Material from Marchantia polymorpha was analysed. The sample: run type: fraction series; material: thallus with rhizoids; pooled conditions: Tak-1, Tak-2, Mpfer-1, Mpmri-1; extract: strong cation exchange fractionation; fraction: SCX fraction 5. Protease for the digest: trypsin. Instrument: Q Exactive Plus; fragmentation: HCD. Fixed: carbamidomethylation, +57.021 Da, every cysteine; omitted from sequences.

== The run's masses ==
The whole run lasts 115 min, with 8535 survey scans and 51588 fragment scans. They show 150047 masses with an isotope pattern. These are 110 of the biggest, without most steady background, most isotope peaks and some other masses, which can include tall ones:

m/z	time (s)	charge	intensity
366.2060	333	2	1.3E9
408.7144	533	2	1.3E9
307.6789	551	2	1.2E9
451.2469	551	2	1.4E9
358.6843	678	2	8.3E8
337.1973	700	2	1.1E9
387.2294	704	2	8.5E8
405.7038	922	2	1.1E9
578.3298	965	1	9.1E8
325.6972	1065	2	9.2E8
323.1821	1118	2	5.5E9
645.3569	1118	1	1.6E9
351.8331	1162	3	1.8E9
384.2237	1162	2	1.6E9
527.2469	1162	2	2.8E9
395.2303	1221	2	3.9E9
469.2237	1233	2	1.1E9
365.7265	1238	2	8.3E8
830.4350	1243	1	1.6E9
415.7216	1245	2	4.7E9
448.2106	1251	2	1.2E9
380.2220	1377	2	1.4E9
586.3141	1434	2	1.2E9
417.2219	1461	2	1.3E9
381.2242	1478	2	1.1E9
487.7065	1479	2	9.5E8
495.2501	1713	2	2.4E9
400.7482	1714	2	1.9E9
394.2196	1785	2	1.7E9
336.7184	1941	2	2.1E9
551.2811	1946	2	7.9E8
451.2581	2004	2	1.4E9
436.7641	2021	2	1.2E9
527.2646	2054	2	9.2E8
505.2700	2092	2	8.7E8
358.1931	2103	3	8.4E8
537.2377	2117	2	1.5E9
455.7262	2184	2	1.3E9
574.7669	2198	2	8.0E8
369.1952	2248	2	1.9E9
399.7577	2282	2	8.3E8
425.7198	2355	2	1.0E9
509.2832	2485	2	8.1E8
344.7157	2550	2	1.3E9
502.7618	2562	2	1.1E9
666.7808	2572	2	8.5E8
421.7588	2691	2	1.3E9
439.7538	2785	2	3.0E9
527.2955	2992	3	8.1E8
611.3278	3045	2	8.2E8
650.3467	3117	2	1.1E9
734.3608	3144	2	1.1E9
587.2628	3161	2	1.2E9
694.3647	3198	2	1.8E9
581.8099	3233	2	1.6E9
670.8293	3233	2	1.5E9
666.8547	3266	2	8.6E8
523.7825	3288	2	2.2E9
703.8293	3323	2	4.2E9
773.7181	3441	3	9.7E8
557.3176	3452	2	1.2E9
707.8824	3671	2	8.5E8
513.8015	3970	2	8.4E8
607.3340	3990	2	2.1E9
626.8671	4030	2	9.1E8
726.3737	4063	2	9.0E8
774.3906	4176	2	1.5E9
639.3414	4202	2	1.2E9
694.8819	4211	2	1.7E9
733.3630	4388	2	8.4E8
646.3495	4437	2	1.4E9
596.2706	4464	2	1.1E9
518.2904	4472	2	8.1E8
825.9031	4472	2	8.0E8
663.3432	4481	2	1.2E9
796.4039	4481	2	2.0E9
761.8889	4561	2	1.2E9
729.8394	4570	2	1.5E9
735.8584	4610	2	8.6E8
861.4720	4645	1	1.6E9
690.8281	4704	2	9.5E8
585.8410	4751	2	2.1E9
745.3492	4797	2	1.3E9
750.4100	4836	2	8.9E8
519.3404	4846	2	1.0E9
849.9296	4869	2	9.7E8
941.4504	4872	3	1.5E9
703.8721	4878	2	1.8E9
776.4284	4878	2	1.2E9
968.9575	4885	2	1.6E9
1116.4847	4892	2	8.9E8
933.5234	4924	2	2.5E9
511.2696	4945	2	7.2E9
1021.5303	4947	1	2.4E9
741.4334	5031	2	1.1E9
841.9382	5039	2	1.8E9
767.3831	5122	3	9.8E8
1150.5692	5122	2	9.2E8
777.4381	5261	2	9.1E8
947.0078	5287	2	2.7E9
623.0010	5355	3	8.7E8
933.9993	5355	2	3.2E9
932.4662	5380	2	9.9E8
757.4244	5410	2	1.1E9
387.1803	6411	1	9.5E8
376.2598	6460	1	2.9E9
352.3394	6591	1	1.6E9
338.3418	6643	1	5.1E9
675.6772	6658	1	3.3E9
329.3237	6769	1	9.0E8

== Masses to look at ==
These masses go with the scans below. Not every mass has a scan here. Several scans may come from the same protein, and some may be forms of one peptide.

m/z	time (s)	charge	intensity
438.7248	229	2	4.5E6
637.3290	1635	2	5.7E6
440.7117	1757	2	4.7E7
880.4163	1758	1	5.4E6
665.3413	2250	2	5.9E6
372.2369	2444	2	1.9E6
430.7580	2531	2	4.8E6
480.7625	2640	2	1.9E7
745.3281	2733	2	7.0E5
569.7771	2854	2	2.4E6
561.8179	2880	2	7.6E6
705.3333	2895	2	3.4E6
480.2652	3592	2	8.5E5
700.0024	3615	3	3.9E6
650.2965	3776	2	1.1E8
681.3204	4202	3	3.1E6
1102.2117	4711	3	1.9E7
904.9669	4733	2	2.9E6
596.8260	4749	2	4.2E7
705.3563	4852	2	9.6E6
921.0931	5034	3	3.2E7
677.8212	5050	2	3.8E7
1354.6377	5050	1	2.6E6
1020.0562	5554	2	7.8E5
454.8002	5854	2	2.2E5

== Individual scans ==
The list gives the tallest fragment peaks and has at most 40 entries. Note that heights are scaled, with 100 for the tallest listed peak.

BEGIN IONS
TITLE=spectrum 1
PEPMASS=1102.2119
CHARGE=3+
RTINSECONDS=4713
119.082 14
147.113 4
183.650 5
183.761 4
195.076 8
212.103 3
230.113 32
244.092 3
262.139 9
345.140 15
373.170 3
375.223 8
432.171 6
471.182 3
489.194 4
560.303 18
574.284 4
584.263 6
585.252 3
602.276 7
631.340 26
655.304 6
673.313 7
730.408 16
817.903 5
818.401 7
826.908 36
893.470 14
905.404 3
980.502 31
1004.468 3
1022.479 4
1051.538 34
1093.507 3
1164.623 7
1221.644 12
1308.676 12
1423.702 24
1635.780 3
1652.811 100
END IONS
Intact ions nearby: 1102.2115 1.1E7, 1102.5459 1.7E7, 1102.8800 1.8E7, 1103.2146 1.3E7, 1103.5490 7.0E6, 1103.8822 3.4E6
Likeliest peptide: no reliable match

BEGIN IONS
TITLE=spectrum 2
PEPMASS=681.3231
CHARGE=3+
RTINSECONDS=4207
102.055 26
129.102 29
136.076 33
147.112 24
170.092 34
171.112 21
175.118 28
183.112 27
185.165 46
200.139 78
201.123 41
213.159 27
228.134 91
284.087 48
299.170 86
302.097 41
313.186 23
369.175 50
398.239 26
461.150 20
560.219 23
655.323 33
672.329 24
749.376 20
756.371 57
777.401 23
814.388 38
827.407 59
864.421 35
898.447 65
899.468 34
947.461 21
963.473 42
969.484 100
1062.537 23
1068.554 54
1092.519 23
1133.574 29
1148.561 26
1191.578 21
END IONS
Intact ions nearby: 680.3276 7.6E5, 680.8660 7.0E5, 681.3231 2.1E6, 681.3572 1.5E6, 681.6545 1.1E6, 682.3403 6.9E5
Likeliest peptide: EGDISEDEVVAAATSANAHR
ID confidence: 0.90
Other candidates: none close
From: Uncharacterized protein (AXG93_1231s1270, A0A176VQ48)
Matched peaks:
102.055	a1
175.118	y1
284.087	b3-H2O
302.097	b3
313.186	VAAA internal
461.150	SEDE internal
655.323	y6
756.371	y7
814.388	y16^2
827.407	y8
898.447	y9
969.484	y10
1068.554	y11

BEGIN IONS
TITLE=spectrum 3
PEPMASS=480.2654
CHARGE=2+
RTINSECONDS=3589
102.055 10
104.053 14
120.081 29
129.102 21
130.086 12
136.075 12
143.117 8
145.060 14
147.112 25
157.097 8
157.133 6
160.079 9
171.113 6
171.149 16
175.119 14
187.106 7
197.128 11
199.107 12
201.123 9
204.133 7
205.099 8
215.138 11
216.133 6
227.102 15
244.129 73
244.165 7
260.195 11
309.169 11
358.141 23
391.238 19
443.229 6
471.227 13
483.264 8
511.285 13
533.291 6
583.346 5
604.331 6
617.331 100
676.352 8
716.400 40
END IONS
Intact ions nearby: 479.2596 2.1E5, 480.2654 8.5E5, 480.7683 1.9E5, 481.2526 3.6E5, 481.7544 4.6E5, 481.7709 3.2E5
Likeliest peptide: SGVVPEMLK
ID confidence: 0.99
Other candidates: none close
From: Uncharacterized protein (AXG93_1231s1270, A0A176VQ48)
Matched peaks:
102.055	E immonium
104.053	M immonium
129.102	y1-H2O
130.086	y1-NH3
145.060	b2
147.112	y1
157.097	GV internal
197.128	VP internal
199.107	PE-CO internal
216.133	a3
227.102	PE internal
244.129	b3
260.195	y2
309.169	y5^2
358.141	PEM internal
391.238	y3
471.227	PEML internal
617.331	y5
716.400	y6

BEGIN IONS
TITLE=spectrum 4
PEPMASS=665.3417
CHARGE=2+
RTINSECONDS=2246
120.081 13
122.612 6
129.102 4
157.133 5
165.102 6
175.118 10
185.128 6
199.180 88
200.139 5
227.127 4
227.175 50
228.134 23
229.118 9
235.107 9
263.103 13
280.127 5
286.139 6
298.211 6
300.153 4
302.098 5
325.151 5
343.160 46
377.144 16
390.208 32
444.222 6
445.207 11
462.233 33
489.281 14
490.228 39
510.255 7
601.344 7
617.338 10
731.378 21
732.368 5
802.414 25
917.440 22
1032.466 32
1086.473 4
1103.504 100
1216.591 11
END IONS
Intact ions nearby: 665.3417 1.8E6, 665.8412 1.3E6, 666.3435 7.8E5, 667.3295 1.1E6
Likeliest peptide: ILADDANQVSQR
ID confidence: 0.99
Other candidates: none close
From: MHD1 domain-containing protein (AXG93_2997s1100, A0A176VSY2)
Matched peaks:
157.133	LA-CO internal
175.118	y1
185.128	LA internal
199.180	a2
200.139	QV-CO internal
227.175	b2
228.134	QV internal
298.211	b3
300.153	LAD internal
302.098	ADD internal
390.208	y3
489.281	y4
510.255	b5-H2O
617.338	y5
731.378	y6
802.414	y7
917.440	y8
1032.466	y9
1086.473	y10-NH3
1103.504	y10
1216.591	y11

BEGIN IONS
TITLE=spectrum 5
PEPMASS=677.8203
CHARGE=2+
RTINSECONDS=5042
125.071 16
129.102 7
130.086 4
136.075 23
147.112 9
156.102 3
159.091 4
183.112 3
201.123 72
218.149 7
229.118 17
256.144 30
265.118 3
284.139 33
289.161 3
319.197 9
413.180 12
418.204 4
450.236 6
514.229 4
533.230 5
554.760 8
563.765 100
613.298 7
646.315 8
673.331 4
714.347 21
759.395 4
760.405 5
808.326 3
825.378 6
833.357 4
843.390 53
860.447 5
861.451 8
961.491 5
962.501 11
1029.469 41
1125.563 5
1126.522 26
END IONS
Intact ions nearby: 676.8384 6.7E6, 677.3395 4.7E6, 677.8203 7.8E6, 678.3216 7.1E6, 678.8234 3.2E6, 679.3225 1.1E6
Likeliest peptide: DIPWETYMTAK
ID confidence: 0.99
Other candidates: none close
From: V-type proton ATPase subunit H (AXG93_4201s1610, A0A176WBA2)
Matched peaks:
129.102	y1-H2O
130.086	y1-NH3
136.075	Y immonium
147.112	y1
159.091	W immonium
201.123	a2
218.149	y2
229.118	b2
256.144	PW-CO internal
265.118	TY internal
284.139	PW internal
319.197	y3
413.180	PWE internal
450.236	y4
514.229	PWET internal
554.760	y9-H2O^2
563.765	y9^2
613.298	y5
714.347	y6
808.326	PWETYM internal
825.378	y7-H2O
843.390	y7
1029.469	y8
1126.522	y9
Probably co-isolated: DLYTTLLDENR/2 at m/z 676.84, with y2 289.161, y3 418.204, y4 533.230, y5 646.315, y6 759.395, y7 860.447, y8 961.491

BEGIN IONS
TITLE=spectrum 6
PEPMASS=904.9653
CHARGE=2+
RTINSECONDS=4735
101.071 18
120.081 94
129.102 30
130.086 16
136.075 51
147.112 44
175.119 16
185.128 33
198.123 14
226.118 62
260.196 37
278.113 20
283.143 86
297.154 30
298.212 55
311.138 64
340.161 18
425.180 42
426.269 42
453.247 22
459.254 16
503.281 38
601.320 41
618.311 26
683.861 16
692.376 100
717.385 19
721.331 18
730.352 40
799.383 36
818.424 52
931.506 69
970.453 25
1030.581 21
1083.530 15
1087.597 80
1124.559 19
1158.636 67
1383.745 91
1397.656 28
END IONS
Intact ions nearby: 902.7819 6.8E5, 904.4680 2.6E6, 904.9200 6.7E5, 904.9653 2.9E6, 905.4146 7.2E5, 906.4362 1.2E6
Likeliest peptide: FYNPQAGVITVDGADIK via the M+1 peak
ID confidence: 0.99
Other candidates: none close
From: Uncharacterized protein (AXG93_1231s1270, A0A176VQ48)
Matched peaks:
101.071	Q immonium
120.081	F immonium
129.102	y1-H2O
130.086	y1-NH3
136.075	Y immonium
147.112	y1
198.123	PQ-CO internal
226.118	PQ internal
260.196	y2
278.113	YN internal
283.143	a2
297.154	PQA internal
311.138	b2
340.161	NPQ internal
425.180	b3
453.247	PQAGV internal
503.281	y5
618.311	y6
683.861	y14-NH3^2
692.376	y14^2
721.331	b6
818.424	y8
931.506	y9
1030.581	y10
1087.597	y11
1158.636	y12
1383.745	y14

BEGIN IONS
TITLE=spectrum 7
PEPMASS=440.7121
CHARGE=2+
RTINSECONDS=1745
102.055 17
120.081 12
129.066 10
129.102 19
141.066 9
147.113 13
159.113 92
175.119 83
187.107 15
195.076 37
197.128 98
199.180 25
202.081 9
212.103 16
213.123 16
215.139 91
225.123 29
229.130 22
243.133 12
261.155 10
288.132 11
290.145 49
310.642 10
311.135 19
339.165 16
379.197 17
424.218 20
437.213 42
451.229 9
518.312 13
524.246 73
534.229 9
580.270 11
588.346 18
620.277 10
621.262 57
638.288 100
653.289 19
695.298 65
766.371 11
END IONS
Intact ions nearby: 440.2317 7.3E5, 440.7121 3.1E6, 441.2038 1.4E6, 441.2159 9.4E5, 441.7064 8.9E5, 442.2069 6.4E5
Likeliest peptide: ELNSFDR
ID confidence: 0.95
Other candidates: none close
From: V-type proton ATPase subunit H (AXG93_4201s1610, A0A176WBA2)
Matched peaks:
102.055	a1
120.081	F immonium
175.119	y1
202.081	NS internal
215.139	a2
225.123	b2-H2O
243.133	b2
290.145	y2
310.642	y5-H2O^2
311.135	y5-NH3^2
339.165	b3-H2O
437.213	y3
524.246	y4
620.277	y5-H2O
621.262	y5-NH3
638.288	y5

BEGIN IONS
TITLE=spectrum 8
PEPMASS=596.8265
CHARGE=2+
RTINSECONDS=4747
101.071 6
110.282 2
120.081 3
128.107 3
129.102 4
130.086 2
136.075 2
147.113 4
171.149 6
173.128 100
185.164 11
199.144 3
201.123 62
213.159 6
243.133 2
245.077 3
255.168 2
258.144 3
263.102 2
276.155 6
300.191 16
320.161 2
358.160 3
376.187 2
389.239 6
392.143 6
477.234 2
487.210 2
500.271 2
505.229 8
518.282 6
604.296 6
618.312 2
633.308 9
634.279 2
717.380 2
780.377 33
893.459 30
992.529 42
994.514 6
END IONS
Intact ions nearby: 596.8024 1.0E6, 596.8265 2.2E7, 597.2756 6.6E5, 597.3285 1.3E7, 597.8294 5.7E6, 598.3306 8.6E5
Likeliest peptide: SLGKTTSELEK
ID confidence: 0.75
Other candidates: none close
From: Uncharacterized protein (MARPO_0069s0050, A0A2R6WPD7), if the peptide is right
Matched peaks:
129.102	y1-H2O
130.086	y1-NH3
147.113	y1
173.128	a2
201.123	b2
243.133	EL internal
258.144	b3
276.155	y2
389.239	y3
500.271	y4-H2O
518.282	y4
992.529	y9

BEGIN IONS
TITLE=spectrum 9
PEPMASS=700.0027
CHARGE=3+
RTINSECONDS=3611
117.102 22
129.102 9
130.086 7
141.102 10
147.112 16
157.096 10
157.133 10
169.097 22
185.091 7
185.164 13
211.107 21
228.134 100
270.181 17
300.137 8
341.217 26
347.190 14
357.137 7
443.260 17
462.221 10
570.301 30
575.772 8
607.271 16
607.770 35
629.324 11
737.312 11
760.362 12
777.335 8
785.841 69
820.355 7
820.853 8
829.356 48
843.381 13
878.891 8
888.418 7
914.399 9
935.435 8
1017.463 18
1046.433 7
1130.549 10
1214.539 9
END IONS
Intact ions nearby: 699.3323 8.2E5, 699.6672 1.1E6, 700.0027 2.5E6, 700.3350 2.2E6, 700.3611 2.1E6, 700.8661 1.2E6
Likeliest peptide: VQIVSPSGDQDQHMLDAEK via the M+1 peak
ID confidence: 0.99
Other candidates: none close
From: Ribosomal RNA-processing protein 43 (Mp_5g15800, A0AAF6BIS4)
Matched peaks:
129.102	y1-H2O
130.086	y1-NH3
147.112	y1
157.096	SP-CO internal
185.091	SP internal
211.107	b2-NH3
228.134	b2
341.217	b3
347.190	y3
357.137	PSGD internal
462.221	y4
607.770	y10^2
737.312	y13^2
777.335	y14-NH3^2
785.841	y14^2
820.355	y15-H2O^2
820.853	y15-NH3^2
829.356	y15^2
878.891	y16^2
935.435	y17^2
1214.539	y10

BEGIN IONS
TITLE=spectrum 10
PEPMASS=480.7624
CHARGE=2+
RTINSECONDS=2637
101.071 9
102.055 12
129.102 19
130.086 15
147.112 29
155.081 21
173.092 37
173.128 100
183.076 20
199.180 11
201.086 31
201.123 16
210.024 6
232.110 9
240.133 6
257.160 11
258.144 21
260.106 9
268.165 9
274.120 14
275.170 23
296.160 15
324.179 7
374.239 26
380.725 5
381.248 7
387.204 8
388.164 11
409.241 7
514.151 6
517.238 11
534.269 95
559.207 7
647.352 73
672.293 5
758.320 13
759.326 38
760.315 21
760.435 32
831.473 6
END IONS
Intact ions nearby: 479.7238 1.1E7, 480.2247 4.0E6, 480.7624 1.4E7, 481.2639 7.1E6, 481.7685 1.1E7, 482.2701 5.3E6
Likeliest peptide: EALLCVQK
ID confidence: 0.99
Other candidates: none close
From: V-type proton ATPase subunit H (AXG93_4201s1610, A0A176WBA2)
Matched peaks:
101.071	Q immonium
102.055	a1
129.102	y1-H2O
130.086	y1-NH3
147.112	y1
173.092	a2
183.076	b2-H2O
201.086	b2
232.110	CV-CO internal
257.160	y2-H2O
258.144	y2-NH3
260.106	CV internal
274.120	LC internal
275.170	y2
296.160	b3-H2O
324.179	y5^2
374.239	y3
380.725	y6^2
387.204	LLC internal
388.164	CVQ internal
409.241	b4-H2O
517.238	y4-NH3
534.269	y4
647.352	y5
760.435	y6
831.473	y7

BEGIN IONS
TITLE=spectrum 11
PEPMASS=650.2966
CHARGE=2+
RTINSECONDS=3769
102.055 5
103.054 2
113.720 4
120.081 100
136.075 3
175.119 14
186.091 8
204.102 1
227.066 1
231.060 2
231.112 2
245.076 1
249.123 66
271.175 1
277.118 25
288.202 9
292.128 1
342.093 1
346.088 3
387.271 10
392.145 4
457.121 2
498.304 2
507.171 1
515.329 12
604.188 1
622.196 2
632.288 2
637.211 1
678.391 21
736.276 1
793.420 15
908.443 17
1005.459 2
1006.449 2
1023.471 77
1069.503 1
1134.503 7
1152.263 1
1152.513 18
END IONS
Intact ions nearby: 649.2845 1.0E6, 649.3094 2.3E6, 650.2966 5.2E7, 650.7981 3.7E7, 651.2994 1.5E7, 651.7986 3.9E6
Likeliest peptide: FEDDDYQVLR
ID confidence: 0.99
Other candidates: none close
From: V-type proton ATPase subunit H (AXG93_4201s1610, A0A176WBA2)
Matched peaks:
102.055	E immonium
120.081	F immonium
136.075	Y immonium
175.119	y1
227.066	ED-H2O internal
231.060	DD internal
245.076	ED internal
249.123	a2
271.175	y2-NH3
277.118	b2
288.202	y2
292.128	YQ internal
346.088	DDD internal
387.271	y3
392.145	b3
498.304	y4-NH3
507.171	b4
515.329	y4
604.188	b5-H2O
622.196	b5
678.391	y5
793.420	y6
908.443	y7
1005.459	y8-H2O
1006.449	y8-NH3
1023.471	y8
1134.503	y9-H2O
1152.513	y9

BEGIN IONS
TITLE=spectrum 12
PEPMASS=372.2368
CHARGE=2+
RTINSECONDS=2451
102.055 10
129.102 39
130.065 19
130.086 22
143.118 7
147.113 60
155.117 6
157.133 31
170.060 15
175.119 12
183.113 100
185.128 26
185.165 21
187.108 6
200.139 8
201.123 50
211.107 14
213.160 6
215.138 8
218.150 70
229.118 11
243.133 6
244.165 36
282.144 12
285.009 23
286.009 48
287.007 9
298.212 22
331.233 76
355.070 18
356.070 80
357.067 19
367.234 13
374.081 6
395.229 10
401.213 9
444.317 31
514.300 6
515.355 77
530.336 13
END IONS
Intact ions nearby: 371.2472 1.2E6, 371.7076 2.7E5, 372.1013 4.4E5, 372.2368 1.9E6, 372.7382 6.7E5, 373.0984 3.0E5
Likeliest peptide: EVALLAK
ID confidence: 0.99
Other candidates: none close
From: MHD1 domain-containing protein (AXG93_2997s1100, A0A176VSY2)
Matched peaks:
102.055	a1
129.102	y1-H2O
130.086	y1-NH3
147.113	y1
157.133	AL-CO internal
185.128	AL internal
200.139	y2-H2O
201.123	a2
211.107	b2-H2O
218.150	y2
229.118	b2
282.144	b3-H2O
298.212	ALL internal
331.233	y3
395.229	b4-H2O
444.317	y4
515.355	y5

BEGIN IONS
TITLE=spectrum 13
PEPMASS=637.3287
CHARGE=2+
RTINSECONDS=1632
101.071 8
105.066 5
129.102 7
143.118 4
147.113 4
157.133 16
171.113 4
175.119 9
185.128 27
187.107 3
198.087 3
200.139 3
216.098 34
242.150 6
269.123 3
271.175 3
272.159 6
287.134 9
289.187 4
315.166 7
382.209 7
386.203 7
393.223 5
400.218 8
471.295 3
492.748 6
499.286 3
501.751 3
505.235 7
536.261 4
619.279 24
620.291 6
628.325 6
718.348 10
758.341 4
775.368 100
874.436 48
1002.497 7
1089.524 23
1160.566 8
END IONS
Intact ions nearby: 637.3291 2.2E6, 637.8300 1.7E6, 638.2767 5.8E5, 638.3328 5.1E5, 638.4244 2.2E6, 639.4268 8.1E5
Likeliest peptide: IASQVGVNSNER
ID confidence: 0.99
Other candidates: none close
From: MHD1 domain-containing protein (AXG93_2997s1100, A0A176VSY2)
Matched peaks:
101.071	Q immonium
157.133	a2
175.119	y1
185.128	b2
198.087	SQ-H2O internal
216.098	SQ internal
272.159	b3
287.134	y2-NH3
315.166	SQV internal
382.209	b4-H2O
386.203	ASQV internal
400.218	b4
471.295	a5
492.748	y9-H2O^2
499.286	b5
501.751	y9^2
505.235	y4
536.261	y10-H2O^2
619.279	y5
628.325	p-H2O^2
718.348	y6
758.341	y7-NH3
775.368	y7
874.436	y8
1002.497	y9
1089.524	y10
1160.566	y11

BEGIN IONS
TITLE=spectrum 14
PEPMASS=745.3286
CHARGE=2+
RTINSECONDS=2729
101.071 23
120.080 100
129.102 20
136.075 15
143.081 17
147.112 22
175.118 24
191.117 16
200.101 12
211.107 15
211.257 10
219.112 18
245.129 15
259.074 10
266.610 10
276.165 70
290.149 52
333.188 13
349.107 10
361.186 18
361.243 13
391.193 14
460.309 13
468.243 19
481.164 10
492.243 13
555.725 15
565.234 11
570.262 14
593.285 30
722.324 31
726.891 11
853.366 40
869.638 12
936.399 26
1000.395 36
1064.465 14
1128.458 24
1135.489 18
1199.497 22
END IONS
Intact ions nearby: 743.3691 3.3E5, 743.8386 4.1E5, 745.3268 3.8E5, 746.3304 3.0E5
Likeliest peptide: AAFAQM[Oxidation]METTDTR via the M+1 peak
ID confidence: 0.98
Other candidates: none close
From: MHD1 domain-containing protein (AXG93_2997s1100, A0A176VSY2)
Matched peaks:
101.071	Q immonium
120.080	F immonium
143.081	b2
175.118	y1
191.117	AF-CO internal
200.101	AQ internal
219.112	AF internal
276.165	y2
290.149	b3
333.188	a4
361.186	b4
391.193	y3
492.243	y4
555.725	y9-H2O^2
593.285	y5
722.324	y6
853.366	y7
936.399	y8-CH4SO
1000.395	y8
1064.465	y9-CH4SO
1128.458	y9
1199.497	y10

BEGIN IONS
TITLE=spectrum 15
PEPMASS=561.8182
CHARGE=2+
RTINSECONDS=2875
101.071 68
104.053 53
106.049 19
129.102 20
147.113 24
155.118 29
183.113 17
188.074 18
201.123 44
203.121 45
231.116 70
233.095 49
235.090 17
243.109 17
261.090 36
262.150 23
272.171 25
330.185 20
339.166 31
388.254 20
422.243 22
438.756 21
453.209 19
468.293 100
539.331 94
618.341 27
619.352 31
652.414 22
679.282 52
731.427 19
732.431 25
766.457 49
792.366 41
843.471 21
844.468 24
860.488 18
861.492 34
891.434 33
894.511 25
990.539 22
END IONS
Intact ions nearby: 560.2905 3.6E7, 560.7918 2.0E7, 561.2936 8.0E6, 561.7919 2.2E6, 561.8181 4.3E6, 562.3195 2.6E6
Likeliest peptide: EVQNLAPVPR
ID confidence: 0.99
Other candidates: none close
From: ubiquitinyl hydrolase 1 (Mp_1g03600, A0AAF6AL58)
Matched peaks:
101.071	Q immonium
201.123	a2
272.171	y2
339.166	b3-H2O
453.209	b4-H2O
468.293	y4
539.331	y5
652.414	y6
766.457	y7
894.511	y8
Probably co-isolated: VMVIACADSR/2 at m/z 561.28, with b2 231.116, y2 262.150, b3 330.185, y6 679.282, y7 792.366, y8 891.434

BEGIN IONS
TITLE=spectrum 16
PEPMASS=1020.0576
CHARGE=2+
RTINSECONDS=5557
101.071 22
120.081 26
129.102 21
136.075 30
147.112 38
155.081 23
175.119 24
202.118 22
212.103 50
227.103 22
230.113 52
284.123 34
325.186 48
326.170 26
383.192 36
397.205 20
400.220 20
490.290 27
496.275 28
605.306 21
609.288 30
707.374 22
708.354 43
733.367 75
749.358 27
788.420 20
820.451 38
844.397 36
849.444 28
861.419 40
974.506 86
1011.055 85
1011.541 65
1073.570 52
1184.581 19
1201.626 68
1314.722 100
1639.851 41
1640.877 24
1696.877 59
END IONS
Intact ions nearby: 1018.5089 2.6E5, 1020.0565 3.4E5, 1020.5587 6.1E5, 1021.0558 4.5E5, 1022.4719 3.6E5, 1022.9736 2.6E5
Likeliest peptide: QTIGPEVLQVLQGADTLEK
ID confidence: 0.99
Other candidates: none close
From: MHD1 domain-containing protein (AXG93_2997s1100, A0A176VSY2)
Matched peaks:
101.071	a1
129.102	y1-H2O
147.112	y1
155.081	GP internal
202.118	a2
212.103	b2-H2O
227.103	PE internal
230.113	b2
284.123	GPE internal
325.186	b3-H2O
326.170	b3-NH3
383.192	b4-NH3
397.205	IGPE internal
400.220	b4
490.290	y4
605.306	y5
609.288	b6-NH3
707.374	b7-H2O
708.354	b7-NH3
733.367	y7
820.451	y15^2
844.397	y8-NH3
861.419	y8
974.506	y9
1011.055	p-H2O^2
1011.541	p-NH3^2
1073.570	y10
1201.626	y11
1314.722	y12
1639.851	y15
1696.877	y16

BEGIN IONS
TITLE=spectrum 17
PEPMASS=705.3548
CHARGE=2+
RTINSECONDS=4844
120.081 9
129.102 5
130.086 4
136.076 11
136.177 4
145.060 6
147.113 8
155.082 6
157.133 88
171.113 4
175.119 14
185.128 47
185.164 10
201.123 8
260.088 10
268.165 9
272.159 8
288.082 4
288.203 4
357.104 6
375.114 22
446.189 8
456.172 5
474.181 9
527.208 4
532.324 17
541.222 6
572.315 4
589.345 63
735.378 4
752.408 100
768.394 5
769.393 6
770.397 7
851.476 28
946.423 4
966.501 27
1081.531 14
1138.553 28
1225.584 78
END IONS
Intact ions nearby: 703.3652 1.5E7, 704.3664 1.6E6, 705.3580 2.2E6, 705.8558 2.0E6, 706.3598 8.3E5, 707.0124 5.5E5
Likeliest peptide: ALSGDDVYGPFLR
ID confidence: 0.99
Other candidates: none close
From: V-type proton ATPase subunit H (AXG93_4201s1610, A0A176WBA2)
Matched peaks:
120.081	F immonium
136.076	Y immonium
145.060	SG internal
155.082	GP internal
157.133	a2
175.119	y1
185.128	b2
201.123	LS internal
260.088	SGD internal
272.159	b3
288.082	GDD internal
288.203	y2
375.114	SGDD internal
532.324	y4
541.222	b6-H2O
572.315	y5-NH3
589.345	y5
735.378	y6-NH3
752.408	y6
851.476	y7
966.501	y8
1081.531	y9
1138.553	y10
1225.584	y11

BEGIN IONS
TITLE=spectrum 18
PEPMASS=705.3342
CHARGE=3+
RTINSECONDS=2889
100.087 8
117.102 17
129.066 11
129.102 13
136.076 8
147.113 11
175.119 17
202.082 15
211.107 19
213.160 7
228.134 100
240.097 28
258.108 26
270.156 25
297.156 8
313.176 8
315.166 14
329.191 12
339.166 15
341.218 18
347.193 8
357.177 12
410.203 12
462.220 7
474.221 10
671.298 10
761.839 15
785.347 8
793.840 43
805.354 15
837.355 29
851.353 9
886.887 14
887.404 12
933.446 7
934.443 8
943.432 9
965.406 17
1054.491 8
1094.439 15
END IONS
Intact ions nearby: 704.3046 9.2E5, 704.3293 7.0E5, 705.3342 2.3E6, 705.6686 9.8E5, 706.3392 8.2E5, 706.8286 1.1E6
Likeliest peptide: VQIVSPSGDQDQHM[Oxidation]LDAEK via the M+1 peak
ID confidence: 0.85
Other candidates: none close
From: Ribosomal RNA-processing protein 43 (Mp_5g15800, A0AAF6BIS4)
Matched peaks:
129.102	y1-H2O
147.113	y1
211.107	b2-NH3
213.160	IV internal
228.134	b2
341.218	b3
347.193	y3
462.220	y4
761.839	y14-CH4SO^2
793.840	y14^2
805.354	y15-CH4SO^2
837.355	y15^2
886.887	y16^2
943.432	y17^2

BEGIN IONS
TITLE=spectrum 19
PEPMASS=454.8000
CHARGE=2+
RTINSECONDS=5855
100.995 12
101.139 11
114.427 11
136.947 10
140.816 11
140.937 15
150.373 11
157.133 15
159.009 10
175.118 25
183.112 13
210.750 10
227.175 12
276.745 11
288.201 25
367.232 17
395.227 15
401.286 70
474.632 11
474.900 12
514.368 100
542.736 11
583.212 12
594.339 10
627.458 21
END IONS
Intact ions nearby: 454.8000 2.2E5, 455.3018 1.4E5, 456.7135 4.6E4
Likeliest peptide: [Gln->pyro-Glu]-QVALLLLR
ID confidence: 0.99
Other candidates: none close
From: Uncharacterized protein (AXG93_773s1480, A0A176W9T6)
Matched peaks:
175.118	y1
183.112	a2
227.175	LL internal
288.201	y2
367.232	a4
395.227	b4
401.286	y3
514.368	y4
627.458	y5

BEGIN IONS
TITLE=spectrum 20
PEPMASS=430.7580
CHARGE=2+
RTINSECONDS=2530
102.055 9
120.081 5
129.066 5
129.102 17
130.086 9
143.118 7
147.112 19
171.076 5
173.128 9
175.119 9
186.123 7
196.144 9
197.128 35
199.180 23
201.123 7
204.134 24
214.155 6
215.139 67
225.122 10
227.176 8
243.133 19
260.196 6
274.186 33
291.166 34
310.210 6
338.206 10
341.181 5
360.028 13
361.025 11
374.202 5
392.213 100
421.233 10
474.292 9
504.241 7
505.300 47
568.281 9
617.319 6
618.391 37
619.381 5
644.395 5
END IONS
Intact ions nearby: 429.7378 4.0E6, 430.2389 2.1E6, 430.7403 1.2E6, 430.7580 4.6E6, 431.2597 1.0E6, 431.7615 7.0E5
Likeliest peptide: ELLITSGK
ID confidence: 0.99
Other candidates: none close
From: Ribosomal RNA-processing protein 43 (Mp_5g15800, A0AAF6BIS4)
Matched peaks:
102.055	a1
129.102	y1-H2O
130.086	y1-NH3
147.112	y1
186.123	y2-H2O
199.180	LL-CO internal
204.134	y2
215.139	a2
225.122	b2-H2O
227.176	LL internal
243.133	b2
291.166	y3
338.206	b3-H2O
374.202	y4-H2O
392.213	y4
505.300	y5

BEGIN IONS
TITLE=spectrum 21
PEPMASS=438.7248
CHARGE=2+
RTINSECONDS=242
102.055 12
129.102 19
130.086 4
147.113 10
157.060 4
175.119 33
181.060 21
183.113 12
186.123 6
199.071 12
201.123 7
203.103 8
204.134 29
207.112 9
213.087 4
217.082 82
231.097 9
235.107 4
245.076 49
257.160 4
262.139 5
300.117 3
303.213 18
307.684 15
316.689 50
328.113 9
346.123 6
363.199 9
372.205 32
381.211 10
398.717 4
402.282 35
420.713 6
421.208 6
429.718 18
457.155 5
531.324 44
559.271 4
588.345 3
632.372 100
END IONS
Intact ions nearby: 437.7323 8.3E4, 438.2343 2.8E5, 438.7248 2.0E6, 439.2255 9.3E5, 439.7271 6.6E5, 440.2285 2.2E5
Likeliest peptide: DETEVKR
ID confidence: 0.99
Other candidates: none close
From: ubiquitinyl hydrolase 1 (Mp_1g03600, A0AAF6AL58)
Matched peaks:
102.055	E immonium
175.119	y1
203.103	ET-CO internal
213.087	ET-H2O internal
217.082	a2
231.097	ET internal
245.076	b2
257.160	y4-H2O^2
303.213	y2
307.684	y5-H2O^2
316.689	y5^2
328.113	b3-H2O
346.123	b3
372.205	y6-H2O^2
381.211	y6^2
402.282	y3
429.718	p-H2O^2
457.155	b4-H2O
531.324	y4
632.372	y5

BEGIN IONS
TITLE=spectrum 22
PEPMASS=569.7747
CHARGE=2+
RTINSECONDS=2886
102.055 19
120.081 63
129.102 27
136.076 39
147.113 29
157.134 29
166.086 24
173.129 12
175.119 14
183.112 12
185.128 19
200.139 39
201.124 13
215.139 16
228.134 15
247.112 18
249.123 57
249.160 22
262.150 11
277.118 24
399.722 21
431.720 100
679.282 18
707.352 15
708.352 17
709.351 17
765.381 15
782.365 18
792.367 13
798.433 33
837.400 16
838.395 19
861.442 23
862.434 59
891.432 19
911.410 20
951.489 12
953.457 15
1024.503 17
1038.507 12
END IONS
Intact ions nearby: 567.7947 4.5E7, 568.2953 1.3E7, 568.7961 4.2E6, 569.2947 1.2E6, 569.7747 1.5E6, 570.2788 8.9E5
Likeliest peptide: NLESAFQDSK
ID confidence: 0.55
Other candidates: FEPSLM[Oxidation]EAAK, 0.05
From: Uncharacterized protein (MARPO_0069s0050, A0A2R6WPD7), if the peptide is right
Matched peaks (top candidate):
102.055	E immonium
120.081	F immonium
129.102	y1-H2O
147.113	y1
200.139	a2
228.134	b2
782.365	y7
911.410	y8
1024.503	y9

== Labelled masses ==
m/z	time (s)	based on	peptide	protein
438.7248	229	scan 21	DETEVKR	ubiquitinyl hydrolase 1 (A0AAF6AL58)
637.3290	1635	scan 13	IASQVGVNSNER	MHD1 domain-containing protein (A0A176VSY2)
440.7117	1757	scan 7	ELNSFDR	V-type proton ATPase subunit H (A0A176WBA2)
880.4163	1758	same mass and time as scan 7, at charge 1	ELNSFDR	V-type proton ATPase subunit H (A0A176WBA2)
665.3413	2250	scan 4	ILADDANQVSQR	MHD1 domain-containing protein (A0A176VSY2)
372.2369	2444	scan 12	EVALLAK	MHD1 domain-containing protein (A0A176VSY2)
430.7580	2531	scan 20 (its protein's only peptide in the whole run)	ELLITSGK	Ribosomal RNA-processing protein 43 (A0AAF6BIS4) (rests on one peptide)
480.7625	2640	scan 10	EALLCVQK	V-type proton ATPase subunit H (A0A176WBA2)
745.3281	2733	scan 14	AAFAQM[Oxidation]METTDTR via the M+1 peak	MHD1 domain-containing protein (A0A176VSY2)
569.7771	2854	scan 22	NLESAFQDSK (uncertain)	Uncharacterized protein (A0A2R6WPD7), if the peptide is right
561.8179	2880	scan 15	EVQNLAPVPR	ubiquitinyl hydrolase 1 (A0AAF6AL58)
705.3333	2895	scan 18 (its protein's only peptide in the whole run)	VQIVSPSGDQDQHM[Oxidation]LDAEK via the M+1 peak	Ribosomal RNA-processing protein 43 (A0AAF6BIS4) (rests on one peptide)
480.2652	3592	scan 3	SGVVPEMLK	Uncharacterized protein (A0A176VQ48)
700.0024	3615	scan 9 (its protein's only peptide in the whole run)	VQIVSPSGDQDQHMLDAEK via the M+1 peak	Ribosomal RNA-processing protein 43 (A0AAF6BIS4) (rests on one peptide)
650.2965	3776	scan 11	FEDDDYQVLR	V-type proton ATPase subunit H (A0A176WBA2)
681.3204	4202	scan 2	EGDISEDEVVAAATSANAHR	Uncharacterized protein (A0A176VQ48)
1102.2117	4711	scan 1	unknown	-
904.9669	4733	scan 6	FYNPQAGVITVDGADIK via the M+1 peak	Uncharacterized protein (A0A176VQ48)
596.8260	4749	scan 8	SLGKTTSELEK (uncertain)	Uncharacterized protein (A0A2R6WPD7), if the peptide is right
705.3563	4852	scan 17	ALSGDDVYGPFLR	V-type proton ATPase subunit H (A0A176WBA2)
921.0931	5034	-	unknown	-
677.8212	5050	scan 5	DIPWETYMTAK	V-type proton ATPase subunit H (A0A176WBA2)
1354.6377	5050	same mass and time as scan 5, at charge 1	DIPWETYMTAK	V-type proton ATPase subunit H (A0A176WBA2)
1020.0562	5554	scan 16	QTIGPEVLQVLQGADTLEK	MHD1 domain-containing protein (A0A176VSY2)
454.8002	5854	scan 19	[Gln->pyro-Glu]-QVALLLLR	Uncharacterized protein (A0A176W9T6)

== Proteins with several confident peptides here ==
- Scans 2, 3 and 6: 3 peptides of Uncharacterized protein (AXG93_1231s1270, A0A176VQ48). These scans cover residues 414-422, 1156-1172 and 1206-1225 of its 1348 residues.
- Scans 4, 12, 13, 14 and 16: 5 peptides of MHD1 domain-containing protein (AXG93_2997s1100, A0A176VSY2). These scans cover residues 327-333, 387-398, 421-433, 500-518 and 679-690 of its 963 residues.
- Scans 5, 7, 10, 11 and 17: 5 peptides of V-type proton ATPase subunit H (AXG93_4201s1610, A0A176WBA2). These scans cover residues 16-26, 100-112, 336-342, 371-380 and 439-446 of its 458 residues.
- Scans 9, 18 and 20: 2 peptides of Ribosomal RNA-processing protein 43 (Mp_5g15800, A0AAF6BIS4). These scans cover residues 143-150 and 196-214 of its 318 residues.
- Scans 15 and 21: 2 peptides of ubiquitinyl hydrolase 1 (Mp_1g03600, A0AAF6AL58). These scans cover residues 98-104 and 280-289 of its 325 residues.